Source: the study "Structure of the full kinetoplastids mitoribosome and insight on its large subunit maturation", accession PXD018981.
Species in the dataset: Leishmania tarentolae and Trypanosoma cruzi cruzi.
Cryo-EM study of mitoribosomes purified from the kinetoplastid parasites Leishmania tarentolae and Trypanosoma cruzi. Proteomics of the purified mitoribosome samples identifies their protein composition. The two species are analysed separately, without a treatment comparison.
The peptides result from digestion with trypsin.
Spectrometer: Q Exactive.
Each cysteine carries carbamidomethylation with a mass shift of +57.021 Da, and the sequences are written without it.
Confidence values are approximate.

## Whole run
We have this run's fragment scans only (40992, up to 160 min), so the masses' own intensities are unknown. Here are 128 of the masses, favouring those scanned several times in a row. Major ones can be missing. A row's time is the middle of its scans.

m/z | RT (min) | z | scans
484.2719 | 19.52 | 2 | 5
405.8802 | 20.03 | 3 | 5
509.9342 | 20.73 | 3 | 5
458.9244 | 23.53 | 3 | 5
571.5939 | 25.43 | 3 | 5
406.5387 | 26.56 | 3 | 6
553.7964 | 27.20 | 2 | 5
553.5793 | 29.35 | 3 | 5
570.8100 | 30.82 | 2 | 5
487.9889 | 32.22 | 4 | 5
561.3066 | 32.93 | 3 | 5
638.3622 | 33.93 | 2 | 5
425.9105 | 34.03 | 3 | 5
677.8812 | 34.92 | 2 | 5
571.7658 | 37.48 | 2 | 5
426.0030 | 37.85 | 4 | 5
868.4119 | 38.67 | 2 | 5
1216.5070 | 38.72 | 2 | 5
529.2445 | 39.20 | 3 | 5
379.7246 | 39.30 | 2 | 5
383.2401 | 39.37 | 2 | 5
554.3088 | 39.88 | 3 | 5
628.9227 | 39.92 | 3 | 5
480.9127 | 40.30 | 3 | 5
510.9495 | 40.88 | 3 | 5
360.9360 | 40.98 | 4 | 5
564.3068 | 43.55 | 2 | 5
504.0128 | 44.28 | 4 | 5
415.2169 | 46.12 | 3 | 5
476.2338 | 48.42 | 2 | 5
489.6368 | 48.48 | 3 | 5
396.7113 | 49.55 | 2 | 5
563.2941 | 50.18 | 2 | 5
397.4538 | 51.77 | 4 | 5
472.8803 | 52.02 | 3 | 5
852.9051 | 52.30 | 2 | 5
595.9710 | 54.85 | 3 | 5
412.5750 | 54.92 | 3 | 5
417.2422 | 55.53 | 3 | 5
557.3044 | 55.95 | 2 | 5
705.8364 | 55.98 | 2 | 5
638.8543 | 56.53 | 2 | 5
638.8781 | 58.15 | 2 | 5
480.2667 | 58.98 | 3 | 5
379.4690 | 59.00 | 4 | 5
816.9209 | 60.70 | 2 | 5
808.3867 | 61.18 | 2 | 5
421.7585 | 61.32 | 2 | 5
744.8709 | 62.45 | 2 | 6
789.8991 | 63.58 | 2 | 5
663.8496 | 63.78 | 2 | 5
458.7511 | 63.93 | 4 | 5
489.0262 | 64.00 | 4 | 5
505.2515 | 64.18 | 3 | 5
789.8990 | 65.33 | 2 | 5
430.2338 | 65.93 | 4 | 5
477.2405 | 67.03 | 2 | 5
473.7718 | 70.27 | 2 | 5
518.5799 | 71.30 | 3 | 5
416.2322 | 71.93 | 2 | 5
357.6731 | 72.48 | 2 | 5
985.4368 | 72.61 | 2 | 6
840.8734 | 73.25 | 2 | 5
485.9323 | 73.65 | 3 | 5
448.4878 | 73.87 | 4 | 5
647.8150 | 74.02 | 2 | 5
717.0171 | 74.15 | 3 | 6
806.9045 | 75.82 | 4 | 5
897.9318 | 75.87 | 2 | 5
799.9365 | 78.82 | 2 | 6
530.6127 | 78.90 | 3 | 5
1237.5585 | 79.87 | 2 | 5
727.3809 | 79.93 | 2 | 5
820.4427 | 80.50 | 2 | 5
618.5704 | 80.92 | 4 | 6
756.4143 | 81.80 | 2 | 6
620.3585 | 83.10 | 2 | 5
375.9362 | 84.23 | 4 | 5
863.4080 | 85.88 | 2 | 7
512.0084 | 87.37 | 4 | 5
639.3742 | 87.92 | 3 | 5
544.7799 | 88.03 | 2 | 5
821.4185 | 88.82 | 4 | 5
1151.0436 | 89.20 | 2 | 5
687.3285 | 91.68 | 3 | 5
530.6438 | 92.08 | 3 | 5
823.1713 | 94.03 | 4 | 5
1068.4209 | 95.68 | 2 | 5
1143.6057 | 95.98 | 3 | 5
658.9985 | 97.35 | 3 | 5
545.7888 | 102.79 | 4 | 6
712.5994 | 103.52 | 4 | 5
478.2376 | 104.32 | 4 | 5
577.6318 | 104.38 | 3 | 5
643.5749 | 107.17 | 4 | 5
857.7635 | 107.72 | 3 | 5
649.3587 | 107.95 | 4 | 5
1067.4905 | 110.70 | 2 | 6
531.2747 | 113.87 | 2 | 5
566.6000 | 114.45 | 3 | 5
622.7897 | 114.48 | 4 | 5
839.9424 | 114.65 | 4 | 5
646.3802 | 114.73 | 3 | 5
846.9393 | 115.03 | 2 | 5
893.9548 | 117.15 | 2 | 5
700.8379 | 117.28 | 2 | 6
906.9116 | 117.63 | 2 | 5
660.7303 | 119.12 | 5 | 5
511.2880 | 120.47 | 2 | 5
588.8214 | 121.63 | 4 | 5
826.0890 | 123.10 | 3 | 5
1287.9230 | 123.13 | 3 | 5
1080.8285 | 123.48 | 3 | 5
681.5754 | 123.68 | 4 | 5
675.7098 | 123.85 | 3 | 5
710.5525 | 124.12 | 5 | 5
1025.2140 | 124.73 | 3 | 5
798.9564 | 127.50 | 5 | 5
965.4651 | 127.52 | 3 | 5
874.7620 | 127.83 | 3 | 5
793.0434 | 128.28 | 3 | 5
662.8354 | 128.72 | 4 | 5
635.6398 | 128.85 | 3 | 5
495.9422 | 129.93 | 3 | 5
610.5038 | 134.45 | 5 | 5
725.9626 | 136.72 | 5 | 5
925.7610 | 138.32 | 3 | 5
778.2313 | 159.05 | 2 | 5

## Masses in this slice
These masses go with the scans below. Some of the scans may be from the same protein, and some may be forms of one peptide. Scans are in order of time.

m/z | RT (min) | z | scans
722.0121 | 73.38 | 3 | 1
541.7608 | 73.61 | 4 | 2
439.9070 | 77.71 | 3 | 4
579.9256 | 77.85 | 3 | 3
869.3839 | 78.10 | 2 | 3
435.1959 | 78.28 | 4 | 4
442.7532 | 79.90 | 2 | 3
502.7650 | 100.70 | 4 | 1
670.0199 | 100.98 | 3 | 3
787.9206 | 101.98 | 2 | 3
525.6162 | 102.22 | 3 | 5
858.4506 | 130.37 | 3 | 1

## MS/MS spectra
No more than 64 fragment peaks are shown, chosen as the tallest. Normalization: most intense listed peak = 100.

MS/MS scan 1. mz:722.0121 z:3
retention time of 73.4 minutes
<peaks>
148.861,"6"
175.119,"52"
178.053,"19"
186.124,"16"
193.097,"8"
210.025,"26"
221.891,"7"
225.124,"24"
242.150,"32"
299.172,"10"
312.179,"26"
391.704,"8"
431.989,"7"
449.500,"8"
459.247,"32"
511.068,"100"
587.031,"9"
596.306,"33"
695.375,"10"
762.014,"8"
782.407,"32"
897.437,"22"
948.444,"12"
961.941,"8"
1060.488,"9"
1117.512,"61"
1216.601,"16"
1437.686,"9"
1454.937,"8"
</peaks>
Assignments: 175.119 -> y1; 312.179 -> y2; 459.247 -> y3; 596.306 -> y4; 695.375 -> y5; 782.407 -> y6; 391.704 -> y6^2; 897.437 -> y7; 1117.512 -> y9; 961.941 -> y17^2; 242.150 -> b2; 299.172 -> b3; 948.444 -> b9; 225.124 -> b2-NH3; 186.124 -> int GK
Ranking: {"IQGKADDGYVGYDSVHFHR": "99%"}
Source protein: Uncharacterized protein (LtaPh_2211700, A0A640KGL0)

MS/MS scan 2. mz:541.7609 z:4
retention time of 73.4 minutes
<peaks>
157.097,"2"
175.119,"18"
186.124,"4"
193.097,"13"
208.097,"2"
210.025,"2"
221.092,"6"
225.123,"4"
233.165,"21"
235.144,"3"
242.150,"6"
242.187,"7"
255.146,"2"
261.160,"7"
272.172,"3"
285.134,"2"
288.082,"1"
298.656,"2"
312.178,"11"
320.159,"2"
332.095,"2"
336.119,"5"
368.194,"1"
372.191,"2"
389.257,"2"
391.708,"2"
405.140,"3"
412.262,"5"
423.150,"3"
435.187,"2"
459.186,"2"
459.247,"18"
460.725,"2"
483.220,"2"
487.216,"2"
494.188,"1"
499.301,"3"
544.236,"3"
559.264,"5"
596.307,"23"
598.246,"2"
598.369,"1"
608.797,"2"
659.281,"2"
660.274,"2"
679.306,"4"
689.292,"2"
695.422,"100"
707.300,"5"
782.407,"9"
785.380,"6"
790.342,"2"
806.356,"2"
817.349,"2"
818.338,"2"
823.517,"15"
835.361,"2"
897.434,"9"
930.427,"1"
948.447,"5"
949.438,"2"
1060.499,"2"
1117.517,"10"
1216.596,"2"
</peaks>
Same neutral mass as scan 1, in a different charge state and at about the same time. The peaks in common include that scan's y1, y2, y3, y4, y6, y6^2, y7 and y9.
Assignments: 175.119 -> y1; 312.178 -> y2; 459.247 -> y3; 596.307 -> y4; 298.656 -> y4^2; 782.407 -> y6; 391.708 -> y6^2; 897.434 -> y7; 1060.499 -> y8; 1117.517 -> y9; 559.264 -> y9^2; 1216.596 -> y10; 608.797 -> y10^2; 242.150 -> b2; 785.380 -> b8; 948.447 -> b9; 225.123 -> b2-NH3; 930.427 -> b9-H2O; 288.082 -> int DDG; 320.159 -> int GYV; 336.119 -> int DGY; 372.191 -> int GKAD; 423.150 -> int GYDS; 435.187 -> int DGYV
Ranking: {"IQGKADDGYVGYDSVHFHR": "99%"}
Source protein: Uncharacterized protein (LtaPh_2211700, A0A640KGL0)
Probable second peptide in the scan: FLKPVNIPR [z=2] - 261.160 -> b2; 272.172 -> y2; 389.257 -> b3; 499.301 -> y4; 598.369 -> y5; 695.422 -> y6; 823.517 -> y7

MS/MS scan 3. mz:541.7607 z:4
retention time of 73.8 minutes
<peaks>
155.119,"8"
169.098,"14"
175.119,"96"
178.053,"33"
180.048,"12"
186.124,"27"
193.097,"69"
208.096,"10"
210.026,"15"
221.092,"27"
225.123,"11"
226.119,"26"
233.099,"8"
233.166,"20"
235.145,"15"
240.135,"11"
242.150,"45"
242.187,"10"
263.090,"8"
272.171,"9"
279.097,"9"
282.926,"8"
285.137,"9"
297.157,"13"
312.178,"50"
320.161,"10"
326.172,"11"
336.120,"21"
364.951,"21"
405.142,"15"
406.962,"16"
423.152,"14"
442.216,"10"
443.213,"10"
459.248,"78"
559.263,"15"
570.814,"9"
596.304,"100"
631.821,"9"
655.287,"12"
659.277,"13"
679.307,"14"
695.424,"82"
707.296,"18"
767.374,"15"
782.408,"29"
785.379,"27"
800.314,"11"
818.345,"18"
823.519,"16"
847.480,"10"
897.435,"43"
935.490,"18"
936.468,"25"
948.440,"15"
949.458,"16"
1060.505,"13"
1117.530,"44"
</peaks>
The same neutral mass as scan 1, at another charge and at about the same time. The peaks in common include that scan's b9, y1, y2, y3, y4, y6, y7 and y9.
Assignments: 175.119 -> y1; 312.178 -> y2; 459.248 -> y3; 596.304 -> y4; 782.408 -> y6; 897.435 -> y7; 1060.505 -> y8; 1117.530 -> y9; 559.263 -> y9^2; 242.150 -> b2; 785.379 -> b8; 948.440 -> b9; 442.216 -> y3-NH3; 225.123 -> b2-NH3; 767.374 -> b8-H2O; 186.124 -> int GK; 193.097 -> int GY-CO; 221.092 -> int GY; 279.097 -> int YD; 285.137 -> int HF; 320.161 -> int GYV; 336.120 -> int DGY; 423.152 -> int GYDS
Ranking: {"IQGKADDGYVGYDSVHFHR": "99%"}
Source protein: Uncharacterized protein (LtaPh_2211700, A0A640KGL0)

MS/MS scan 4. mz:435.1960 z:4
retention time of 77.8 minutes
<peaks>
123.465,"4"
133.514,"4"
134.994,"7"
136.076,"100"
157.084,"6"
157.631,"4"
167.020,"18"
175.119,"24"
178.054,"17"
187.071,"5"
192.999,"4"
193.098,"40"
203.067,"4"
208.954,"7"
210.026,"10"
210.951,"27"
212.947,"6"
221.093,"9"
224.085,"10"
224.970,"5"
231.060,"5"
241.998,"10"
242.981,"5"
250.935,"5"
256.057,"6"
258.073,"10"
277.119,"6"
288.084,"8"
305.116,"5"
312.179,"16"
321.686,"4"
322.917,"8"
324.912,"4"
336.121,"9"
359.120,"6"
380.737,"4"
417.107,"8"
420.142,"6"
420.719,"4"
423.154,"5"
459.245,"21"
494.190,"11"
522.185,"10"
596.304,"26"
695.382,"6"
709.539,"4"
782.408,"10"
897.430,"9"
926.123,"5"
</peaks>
Against scan 3, the neutral mass is about 426.26 Da lighter. The peaks in common include that scan's y1, y2, y3, y4, y6 and y7. Moved by the same mass: scan 3's b8 to 359.120 (b4 here), b9 to 522.185 (b5 here).
Assignments: 175.119 -> y1; 312.179 -> y2; 459.245 -> y3; 596.304 -> y4; 695.382 -> y5; 782.408 -> y6; 897.430 -> y7; 187.071 -> b2; 359.120 -> b4; 522.185 -> b5; 494.190 -> a5; 193.098 -> int GY-CO; 203.067 -> int DS; 221.093 -> int GY; 231.060 -> int DD; 288.084 -> int DDG; 336.121 -> int DGY; 423.154 -> int GYDS; 136.076 -> imm(Y)
Ranking: {"ADDGYVGYDSVHFHR": "99%"}
Source protein: Uncharacterized protein (LtaPh_2211700, A0A640KGL0)

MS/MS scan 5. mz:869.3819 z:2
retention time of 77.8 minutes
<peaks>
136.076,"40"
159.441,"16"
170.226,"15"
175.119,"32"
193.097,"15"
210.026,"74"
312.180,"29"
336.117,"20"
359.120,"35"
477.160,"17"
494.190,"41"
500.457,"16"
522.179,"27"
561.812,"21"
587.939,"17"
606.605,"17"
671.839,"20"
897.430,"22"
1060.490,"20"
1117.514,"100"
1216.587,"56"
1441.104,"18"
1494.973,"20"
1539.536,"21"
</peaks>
The same neutral mass as scan 4, at another charge and at about the same time. The peaks in common include scan 4's b4, b5, y1, y2 and y7.
Assignments: 175.119 -> y1; 312.180 -> y2; 897.430 -> y7; 1060.490 -> y8; 1117.514 -> y9; 1216.587 -> y10; 359.120 -> b4; 522.179 -> b5; 494.190 -> a5; 336.117 -> int DGY; 136.076 -> imm(Y)
Ranking: {"ADDGYVGYDSVHFHR": "99%"}
Source protein: Uncharacterized protein (LtaPh_2211700, A0A640KGL0)

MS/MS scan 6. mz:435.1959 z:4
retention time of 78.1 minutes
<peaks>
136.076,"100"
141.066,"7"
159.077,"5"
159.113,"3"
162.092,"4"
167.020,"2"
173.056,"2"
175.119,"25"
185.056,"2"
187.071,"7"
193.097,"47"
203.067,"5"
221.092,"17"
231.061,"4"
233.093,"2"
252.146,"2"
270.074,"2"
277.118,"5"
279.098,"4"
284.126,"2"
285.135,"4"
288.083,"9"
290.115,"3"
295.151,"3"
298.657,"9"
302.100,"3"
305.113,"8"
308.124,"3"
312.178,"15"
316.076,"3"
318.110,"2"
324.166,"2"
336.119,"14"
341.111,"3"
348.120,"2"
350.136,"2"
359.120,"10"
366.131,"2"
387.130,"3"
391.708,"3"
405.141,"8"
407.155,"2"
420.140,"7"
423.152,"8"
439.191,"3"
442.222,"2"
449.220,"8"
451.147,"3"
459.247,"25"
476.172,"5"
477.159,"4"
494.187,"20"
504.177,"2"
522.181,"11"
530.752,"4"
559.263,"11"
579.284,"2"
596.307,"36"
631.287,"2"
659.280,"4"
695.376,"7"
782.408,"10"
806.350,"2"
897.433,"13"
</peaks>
Same precursor as scan 4 and at about the same time. The peaks in common include scan 4's b5, y1, y2, y3, y4, y5, y6 and y7.
Assignments: 175.119 -> y1; 312.178 -> y2; 459.247 -> y3; 596.307 -> y4; 298.657 -> y4^2; 695.376 -> y5; 782.408 -> y6; 391.708 -> y6^2; 897.433 -> y7; 449.220 -> y7^2; 530.752 -> y8^2; 559.263 -> y9^2; 187.071 -> b2; 302.100 -> b3; 359.120 -> b4; 522.181 -> b5; 295.151 -> y2-NH3; 442.222 -> y3-NH3; 579.284 -> y4-NH3; 341.111 -> b4-H2O; 504.177 -> b5-H2O; 159.077 -> a2; 494.187 -> a5; 173.056 -> int DG; 185.056 -> int DS-H2O; 193.097 -> int GY-CO; 203.067 -> int DS; 221.092 -> int GY; 231.061 -> int DD; 279.098 -> int YD; 285.135 -> int HF; 288.083 -> int DDG; 324.166 -> int SVH; 336.119 -> int DGY; 348.120 -> int YDS-H2O; 366.131 -> int YDS; 423.152 -> int GYDS; 439.191 -> int DSVH; 451.147 -> int DDGY; 136.076 -> imm(Y)
Ranking: {"ADDGYVGYDSVHFHR": "99%"}
Source protein: Uncharacterized protein (LtaPh_2211700, A0A640KGL0)

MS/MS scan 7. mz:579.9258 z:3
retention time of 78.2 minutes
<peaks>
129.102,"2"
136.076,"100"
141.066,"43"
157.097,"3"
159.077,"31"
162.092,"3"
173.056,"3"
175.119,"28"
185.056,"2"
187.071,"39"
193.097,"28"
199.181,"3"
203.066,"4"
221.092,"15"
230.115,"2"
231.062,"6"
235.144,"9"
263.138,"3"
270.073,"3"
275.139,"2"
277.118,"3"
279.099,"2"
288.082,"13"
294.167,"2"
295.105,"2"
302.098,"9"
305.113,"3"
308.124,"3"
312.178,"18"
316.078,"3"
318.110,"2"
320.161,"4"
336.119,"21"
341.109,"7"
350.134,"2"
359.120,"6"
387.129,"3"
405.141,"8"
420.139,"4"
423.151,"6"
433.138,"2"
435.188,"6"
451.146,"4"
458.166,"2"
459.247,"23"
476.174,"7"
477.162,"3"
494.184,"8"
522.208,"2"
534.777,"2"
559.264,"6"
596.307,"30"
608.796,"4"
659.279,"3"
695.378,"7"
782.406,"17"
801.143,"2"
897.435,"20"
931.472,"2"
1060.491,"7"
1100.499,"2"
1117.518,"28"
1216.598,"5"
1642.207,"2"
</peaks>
The same neutral mass as scan 4, at another charge and at about the same time. Shared peaks include that scan's b4, y1, y2, y3, y4, y5, y6 and y7.
Assignments: 175.119 -> y1; 312.178 -> y2; 459.247 -> y3; 596.307 -> y4; 695.378 -> y5; 782.406 -> y6; 897.435 -> y7; 1060.491 -> y8; 1117.518 -> y9; 559.264 -> y9^2; 1216.598 -> y10; 608.796 -> y10^2; 187.071 -> b2; 302.098 -> b3; 359.120 -> b4; 294.167 -> y2-H2O; 1100.499 -> y9-NH3; 341.109 -> b4-H2O; 159.077 -> a2; 129.102 -> int VG-CO; 157.097 -> int VG; 173.056 -> int DG; 185.056 -> int DS-H2O; 193.097 -> int GY-CO; 203.066 -> int DS; 221.092 -> int GY; 231.062 -> int DD; 235.144 -> int YV-CO; 263.138 -> int YV; 279.099 -> int YD; 288.082 -> int DDG; 320.161 -> int GYV; 336.119 -> int DGY; 423.151 -> int GYDS; 435.188 -> int DGYV; 451.146 -> int DDGY; 136.076 -> imm(Y)
Ranking: {"ADDGYVGYDSVHFHR": "99%"}
Source protein: Uncharacterized protein (LtaPh_2211700, A0A640KGL0)

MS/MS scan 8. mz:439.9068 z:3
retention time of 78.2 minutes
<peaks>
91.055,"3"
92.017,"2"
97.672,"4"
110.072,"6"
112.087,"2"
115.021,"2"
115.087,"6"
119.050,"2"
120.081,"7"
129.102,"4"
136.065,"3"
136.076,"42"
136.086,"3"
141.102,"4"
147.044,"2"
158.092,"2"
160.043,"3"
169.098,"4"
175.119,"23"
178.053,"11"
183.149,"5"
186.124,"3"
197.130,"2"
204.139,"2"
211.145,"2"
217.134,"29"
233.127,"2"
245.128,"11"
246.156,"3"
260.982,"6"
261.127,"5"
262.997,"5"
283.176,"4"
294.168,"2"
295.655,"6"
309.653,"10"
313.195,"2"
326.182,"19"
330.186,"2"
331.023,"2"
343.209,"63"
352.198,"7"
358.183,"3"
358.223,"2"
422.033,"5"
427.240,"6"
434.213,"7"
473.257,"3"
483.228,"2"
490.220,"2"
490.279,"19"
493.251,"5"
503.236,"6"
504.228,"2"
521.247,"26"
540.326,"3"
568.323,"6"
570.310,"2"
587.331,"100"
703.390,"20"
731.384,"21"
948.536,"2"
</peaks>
Assignments: 175.119 -> y1; 246.156 -> y2; 343.209 -> y3; 490.279 -> y4; 587.331 -> y5; 294.168 -> y5^2; 434.213 -> b3; 521.247 -> b4; 261.127 -> b4^2; 309.653 -> b5^2; 731.384 -> b6; 158.092 -> y1-NH3; 326.182 -> y3-NH3; 570.310 -> y5-NH3; 503.236 -> b4-H2O; 493.251 -> a4; 703.390 -> a6; 141.102 -> int PA-CO; 169.098 -> int PA; 183.149 -> int PL-CO; 211.145 -> int PL; 217.134 -> int PF-CO; 245.128 -> int PF; 358.183 -> int NRS; 112.087 -> imm(R-NH3); 120.081 -> imm(F); 136.076 -> imm(Y)
Ranking: {"YNRSPLPFPAR": "99%"}
Source protein: Uncharacterized protein (LtaPh_2211700, A0A640KGL0)

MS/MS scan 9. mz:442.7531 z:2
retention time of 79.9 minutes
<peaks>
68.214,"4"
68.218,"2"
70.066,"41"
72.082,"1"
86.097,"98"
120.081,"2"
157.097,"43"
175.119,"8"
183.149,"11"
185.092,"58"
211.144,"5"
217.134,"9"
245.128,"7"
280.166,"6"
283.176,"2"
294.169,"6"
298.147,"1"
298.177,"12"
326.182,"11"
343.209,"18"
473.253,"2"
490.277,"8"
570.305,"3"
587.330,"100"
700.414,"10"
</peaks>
Against scan 8, the neutral mass is about 433.21 Da lighter. The peaks in common include that scan's y1, y3, y4, y5 and y5^2. Shifted by that mass: scan 8's b6 to 298.177 (b3 here).
Assignments: 175.119 -> y1; 343.209 -> y3; 490.277 -> y4; 587.330 -> y5; 294.169 -> y5^2; 700.414 -> y6; 185.092 -> b2; 298.177 -> b3; 326.182 -> y3-NH3; 473.253 -> y4-NH3; 570.305 -> y5-NH3; 280.166 -> b3-H2O; 157.097 -> a2; 183.149 -> int PL-CO; 211.144 -> int PL; 217.134 -> int PF-CO; 245.128 -> int PF; 70.066 -> imm(P); 86.097 -> imm(L/I); 120.081 -> imm(F)
Ranking: {"SPLPFPAR": "99%"}
Source protein: Uncharacterized protein (LtaPh_2211700, A0A640KGL0)

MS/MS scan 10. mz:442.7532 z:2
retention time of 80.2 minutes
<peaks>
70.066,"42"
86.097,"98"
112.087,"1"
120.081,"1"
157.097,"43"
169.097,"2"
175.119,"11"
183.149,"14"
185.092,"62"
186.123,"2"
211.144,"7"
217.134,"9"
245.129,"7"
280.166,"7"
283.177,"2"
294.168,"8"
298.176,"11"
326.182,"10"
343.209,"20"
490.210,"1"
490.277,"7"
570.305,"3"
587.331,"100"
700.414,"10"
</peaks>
Same precursor as scan 9 and at about the same time. The peaks in common include scan 9's b2, b3, y1, y3, y4, y5, y5^2 and y6.
Assignments: 175.119 -> y1; 343.209 -> y3; 490.277 -> y4; 587.331 -> y5; 294.168 -> y5^2; 700.414 -> y6; 185.092 -> b2; 298.176 -> b3; 326.182 -> y3-NH3; 570.305 -> y5-NH3; 280.166 -> b3-H2O; 157.097 -> a2; 169.097 -> int PA; 183.149 -> int PL-CO; 211.144 -> int PL; 217.134 -> int PF-CO; 245.129 -> int PF; 70.066 -> imm(P); 86.097 -> imm(L/I); 112.087 -> imm(R-NH3); 120.081 -> imm(F)
Ranking: {"SPLPFPAR": "99%"}
Source protein: Uncharacterized protein (LtaPh_2211700, A0A640KGL0)

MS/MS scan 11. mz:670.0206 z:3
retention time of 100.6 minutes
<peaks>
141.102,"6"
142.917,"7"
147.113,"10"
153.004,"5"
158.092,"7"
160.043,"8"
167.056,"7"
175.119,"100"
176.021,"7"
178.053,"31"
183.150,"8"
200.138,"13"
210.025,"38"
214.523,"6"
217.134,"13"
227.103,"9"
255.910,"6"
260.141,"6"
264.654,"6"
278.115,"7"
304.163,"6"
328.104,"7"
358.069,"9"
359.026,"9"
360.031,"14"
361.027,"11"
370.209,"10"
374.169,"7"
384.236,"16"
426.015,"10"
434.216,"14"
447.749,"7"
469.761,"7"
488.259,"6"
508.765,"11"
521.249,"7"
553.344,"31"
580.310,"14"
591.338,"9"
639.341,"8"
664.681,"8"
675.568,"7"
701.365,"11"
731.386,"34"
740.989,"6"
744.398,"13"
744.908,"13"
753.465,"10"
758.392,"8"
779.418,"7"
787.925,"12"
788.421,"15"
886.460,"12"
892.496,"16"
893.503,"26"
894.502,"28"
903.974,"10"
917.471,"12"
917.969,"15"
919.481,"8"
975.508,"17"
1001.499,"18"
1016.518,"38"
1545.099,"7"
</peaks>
Against scan 8, this peptide measures about 690.34 Da heavier. Shared peaks include scan 8's b3, b4, b6 and y1. Shifted by that mass, divided by the ion's charge: scan 8's y5^2 to 639.341 (y10^2 here).
Assignments: 175.119 -> y1; 304.163 -> y2; 580.310 -> y4; 639.341 -> y10^2; 787.925 -> y13^2; 278.115 -> b2; 434.216 -> b3; 521.249 -> b4; 731.386 -> b6; 975.508 -> b8; 488.259 -> b8^2; 917.471 -> b15^2; 158.092 -> y1-NH3; 1016.518 -> y8-NH3; 508.765 -> y8-NH3^2; 788.421 -> y13^2 iso1; 917.969 -> b15^2 iso1
Ranking: {"YNRSPLPFPAREIYER": "99%"}
Source protein: Uncharacterized protein (LtaPh_2211700, A0A640KGL0)

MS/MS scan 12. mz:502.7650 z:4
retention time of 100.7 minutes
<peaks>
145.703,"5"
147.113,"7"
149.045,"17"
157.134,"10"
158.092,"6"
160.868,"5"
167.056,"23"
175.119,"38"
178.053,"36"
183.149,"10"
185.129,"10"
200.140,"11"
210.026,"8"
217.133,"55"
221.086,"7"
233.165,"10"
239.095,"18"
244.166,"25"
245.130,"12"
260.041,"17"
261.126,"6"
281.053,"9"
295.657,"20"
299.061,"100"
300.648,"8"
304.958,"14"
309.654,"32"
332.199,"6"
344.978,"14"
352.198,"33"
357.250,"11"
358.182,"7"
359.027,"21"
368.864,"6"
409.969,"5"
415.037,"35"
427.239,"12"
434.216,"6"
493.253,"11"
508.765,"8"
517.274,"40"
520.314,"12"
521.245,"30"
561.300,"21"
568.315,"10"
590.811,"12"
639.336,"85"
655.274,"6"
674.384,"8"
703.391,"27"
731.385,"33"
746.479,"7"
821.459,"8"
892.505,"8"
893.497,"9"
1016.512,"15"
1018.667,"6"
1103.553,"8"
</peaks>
The same neutral mass as scan 11, in a different charge state and at about the same time. The peaks in common include that scan's b3, b4, b6, y1 and y10^2.
Assignments: 175.119 -> y1; 517.274 -> y8^2; 590.811 -> y9^2; 639.336 -> y10^2; 434.216 -> b3; 521.245 -> b4; 261.126 -> b4^2; 309.654 -> b5^2; 731.385 -> b6; 158.092 -> y1-NH3; 1016.512 -> y8-NH3; 508.765 -> y8-NH3^2; 300.648 -> b5-H2O^2; 493.253 -> a4; 703.391 -> a6; 358.182 -> int NRS
Ranking: {"YNRSPLPFPAREIYER": "90%"}
Source protein: Uncharacterized protein (LtaPh_2211700, A0A640KGL0)

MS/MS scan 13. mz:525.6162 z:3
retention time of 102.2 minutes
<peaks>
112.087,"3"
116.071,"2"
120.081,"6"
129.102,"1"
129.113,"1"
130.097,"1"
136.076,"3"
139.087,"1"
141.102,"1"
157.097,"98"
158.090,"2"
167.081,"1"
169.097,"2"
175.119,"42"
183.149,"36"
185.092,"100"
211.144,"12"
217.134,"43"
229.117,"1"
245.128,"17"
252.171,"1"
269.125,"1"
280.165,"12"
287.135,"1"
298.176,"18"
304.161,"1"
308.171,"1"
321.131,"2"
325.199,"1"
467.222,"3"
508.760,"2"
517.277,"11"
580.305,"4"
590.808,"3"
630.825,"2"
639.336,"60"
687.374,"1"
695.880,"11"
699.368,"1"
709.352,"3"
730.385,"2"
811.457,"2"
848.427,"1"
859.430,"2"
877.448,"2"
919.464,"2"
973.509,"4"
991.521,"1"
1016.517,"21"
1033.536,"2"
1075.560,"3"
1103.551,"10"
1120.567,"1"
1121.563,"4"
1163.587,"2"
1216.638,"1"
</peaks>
Relative to scan 12, the neutral mass is about 433.20 Da lighter. The peaks in common include that scan's y1, y8^2, y9^2 and y10^2. Moved by the same mass: scan 12's b6 to 298.176 (b3 here).
Assignments: 175.119 -> y1; 304.161 -> y2; 467.222 -> y3; 580.305 -> y4; 709.352 -> y5; 1033.536 -> y8; 517.277 -> y8^2; 590.808 -> y9^2; 639.336 -> y10^2; 695.880 -> y11^2; 185.092 -> b2; 298.176 -> b3; 158.090 -> y1-NH3; 287.135 -> y2-NH3; 848.427 -> y6-NH3; 919.464 -> y7-NH3; 1016.517 -> y8-NH3; 508.760 -> y8-NH3^2; 1163.587 -> y9-NH3; 630.825 -> y10-NH3^2; 687.374 -> y11-NH3^2; 167.081 -> b2-H2O; 280.165 -> b3-H2O; 157.097 -> a2; 141.102 -> int PA-CO; 169.097 -> int PA; 183.149 -> int PL-CO; 211.144 -> int PL; 217.134 -> int PF-CO; 245.128 -> int PF; 325.199 -> int PAR; 730.385 -> int PAREIY; 112.087 -> imm(R-NH3); 120.081 -> imm(F); 129.113 -> imm(R); 136.076 -> imm(Y)
Ranking: {"SPLPFPAREIYER": "99%"}
Source protein: Uncharacterized protein (LtaPh_2211700, A0A640KGL0)

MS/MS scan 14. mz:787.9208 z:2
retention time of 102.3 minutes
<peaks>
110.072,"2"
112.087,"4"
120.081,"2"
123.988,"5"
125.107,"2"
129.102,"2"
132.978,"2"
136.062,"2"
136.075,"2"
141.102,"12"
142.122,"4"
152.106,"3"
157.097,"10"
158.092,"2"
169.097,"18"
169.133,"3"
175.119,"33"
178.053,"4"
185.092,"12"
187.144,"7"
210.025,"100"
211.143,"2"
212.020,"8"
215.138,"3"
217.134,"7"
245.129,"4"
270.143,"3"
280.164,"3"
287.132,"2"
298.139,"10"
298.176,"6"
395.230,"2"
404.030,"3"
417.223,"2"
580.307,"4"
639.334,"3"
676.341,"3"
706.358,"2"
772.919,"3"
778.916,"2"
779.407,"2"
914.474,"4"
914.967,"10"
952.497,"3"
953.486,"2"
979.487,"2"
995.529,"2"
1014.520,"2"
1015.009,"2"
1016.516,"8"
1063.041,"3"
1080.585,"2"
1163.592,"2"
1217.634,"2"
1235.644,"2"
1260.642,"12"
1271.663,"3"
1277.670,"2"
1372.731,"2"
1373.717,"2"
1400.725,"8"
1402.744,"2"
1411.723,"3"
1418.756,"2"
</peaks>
Same neutral mass as scan 13, at another charge and at about the same time. Recurring here: scan 13's b2, b3, y1, y4 and y10^2.
Assignments: 175.119 -> y1; 580.307 -> y4; 1277.670 -> y10; 639.334 -> y10^2; 185.092 -> b2; 298.176 -> b3; 395.230 -> b4; 995.529 -> b9; 1271.663 -> b11; 1400.725 -> b12; 158.092 -> y1-NH3; 287.132 -> y2-NH3; 1016.516 -> y8-NH3; 1163.592 -> y9-NH3; 1260.642 -> y10-NH3; 1372.731 -> y11-H2O; 1373.717 -> y11-NH3; 280.164 -> b3-H2O; 157.097 -> a2; 778.916 -> p-H2O^2; 779.407 -> p-NH3^2; 112.087 -> imm(R-NH3); 120.081 -> imm(F); 136.075 -> imm(Y)
Ranking: {"SPLPFPAREIYER": "99%"}
Source protein: Uncharacterized protein (LtaPh_2211700, A0A640KGL0)

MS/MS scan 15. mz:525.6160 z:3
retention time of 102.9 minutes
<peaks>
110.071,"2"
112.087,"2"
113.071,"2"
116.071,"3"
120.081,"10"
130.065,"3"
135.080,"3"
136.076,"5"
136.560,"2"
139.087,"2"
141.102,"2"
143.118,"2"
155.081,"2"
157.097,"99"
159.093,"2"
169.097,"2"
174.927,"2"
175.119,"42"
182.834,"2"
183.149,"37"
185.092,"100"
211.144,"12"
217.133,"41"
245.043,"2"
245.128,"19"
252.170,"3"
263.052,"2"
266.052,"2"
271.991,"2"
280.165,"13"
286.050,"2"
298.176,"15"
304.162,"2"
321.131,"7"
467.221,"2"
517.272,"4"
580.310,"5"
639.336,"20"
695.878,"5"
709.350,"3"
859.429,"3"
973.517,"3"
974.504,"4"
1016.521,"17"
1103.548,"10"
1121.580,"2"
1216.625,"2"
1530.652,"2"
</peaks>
Same precursor as scan 13. Shared peaks include scan 13's y1, y2, y3, y4, y5, y8^2, y10^2 and y11^2.
Assignments: 175.119 -> y1; 304.162 -> y2; 467.221 -> y3; 580.310 -> y4; 709.350 -> y5; 517.272 -> y8^2; 639.336 -> y10^2; 695.878 -> y11^2; 185.092 -> b2; 298.176 -> b3; 1016.521 -> y8-NH3; 280.165 -> b3-H2O; 157.097 -> a2; 141.102 -> int PA-CO; 169.097 -> int PA; 183.149 -> int PL-CO; 211.144 -> int PL; 217.133 -> int PF-CO; 245.128 -> int PF; 112.087 -> imm(R-NH3); 120.081 -> imm(F); 136.076 -> imm(Y)
Ranking: {"SPLPFPAREIYER": "99%"}
Source protein: Uncharacterized protein (LtaPh_2211700, A0A640KGL0)

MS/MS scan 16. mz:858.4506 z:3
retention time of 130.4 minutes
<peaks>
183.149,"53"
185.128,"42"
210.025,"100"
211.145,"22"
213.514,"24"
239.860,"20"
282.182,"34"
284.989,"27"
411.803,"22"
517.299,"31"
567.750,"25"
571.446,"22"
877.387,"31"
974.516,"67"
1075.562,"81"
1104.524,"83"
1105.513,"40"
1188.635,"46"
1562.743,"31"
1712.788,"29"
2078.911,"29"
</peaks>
Assignments: 517.299 -> y4; 974.516 -> y8; 1075.562 -> y9; 185.128 -> b2; 1104.524 -> b10; 183.149 -> int PL-CO; 211.145 -> int PL; 282.182 -> int PLA
Ranking: {"AIAEFAKDEEPLALTDTQLQELK": "90%"}
Source protein: Chaperone protein DNAJ, putative (LtaPh_0409100, A0A640K813)

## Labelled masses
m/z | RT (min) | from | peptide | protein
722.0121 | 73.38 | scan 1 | IQGKADDGYVGYDSVHFHR | Uncharacterized protein (A0A640KGL0)
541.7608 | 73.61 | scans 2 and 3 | IQGKADDGYVGYDSVHFHR | Uncharacterized protein (A0A640KGL0)
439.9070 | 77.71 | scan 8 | YNRSPLPFPAR | Uncharacterized protein (A0A640KGL0)
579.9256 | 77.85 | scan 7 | ADDGYVGYDSVHFHR | Uncharacterized protein (A0A640KGL0)
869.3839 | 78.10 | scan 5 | ADDGYVGYDSVHFHR | Uncharacterized protein (A0A640KGL0)
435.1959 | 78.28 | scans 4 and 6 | ADDGYVGYDSVHFHR | Uncharacterized protein (A0A640KGL0)
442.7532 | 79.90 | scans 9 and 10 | SPLPFPAR | Uncharacterized protein (A0A640KGL0)
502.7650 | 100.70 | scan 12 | YNRSPLPFPAREIYER | Uncharacterized protein (A0A640KGL0)
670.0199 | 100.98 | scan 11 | YNRSPLPFPAREIYER | Uncharacterized protein (A0A640KGL0)
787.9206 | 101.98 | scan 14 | SPLPFPAREIYER | Uncharacterized protein (A0A640KGL0)
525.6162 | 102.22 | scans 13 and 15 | SPLPFPAREIYER | Uncharacterized protein (A0A640KGL0)
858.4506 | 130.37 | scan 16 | AIAEFAKDEEPLALTDTQLQELK | Chaperone protein DNAJ, putative (A0A640K813)

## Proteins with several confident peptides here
- Scans 1, 2, 3, 4, 5, 6, 7, 8, 9, 10, 11, 12, 13, 14 and 15: 6 peptides of Uncharacterized protein (LtaPh_2211700, A0A640KGL0). These scans cover residues 127-161 of its 163 residues.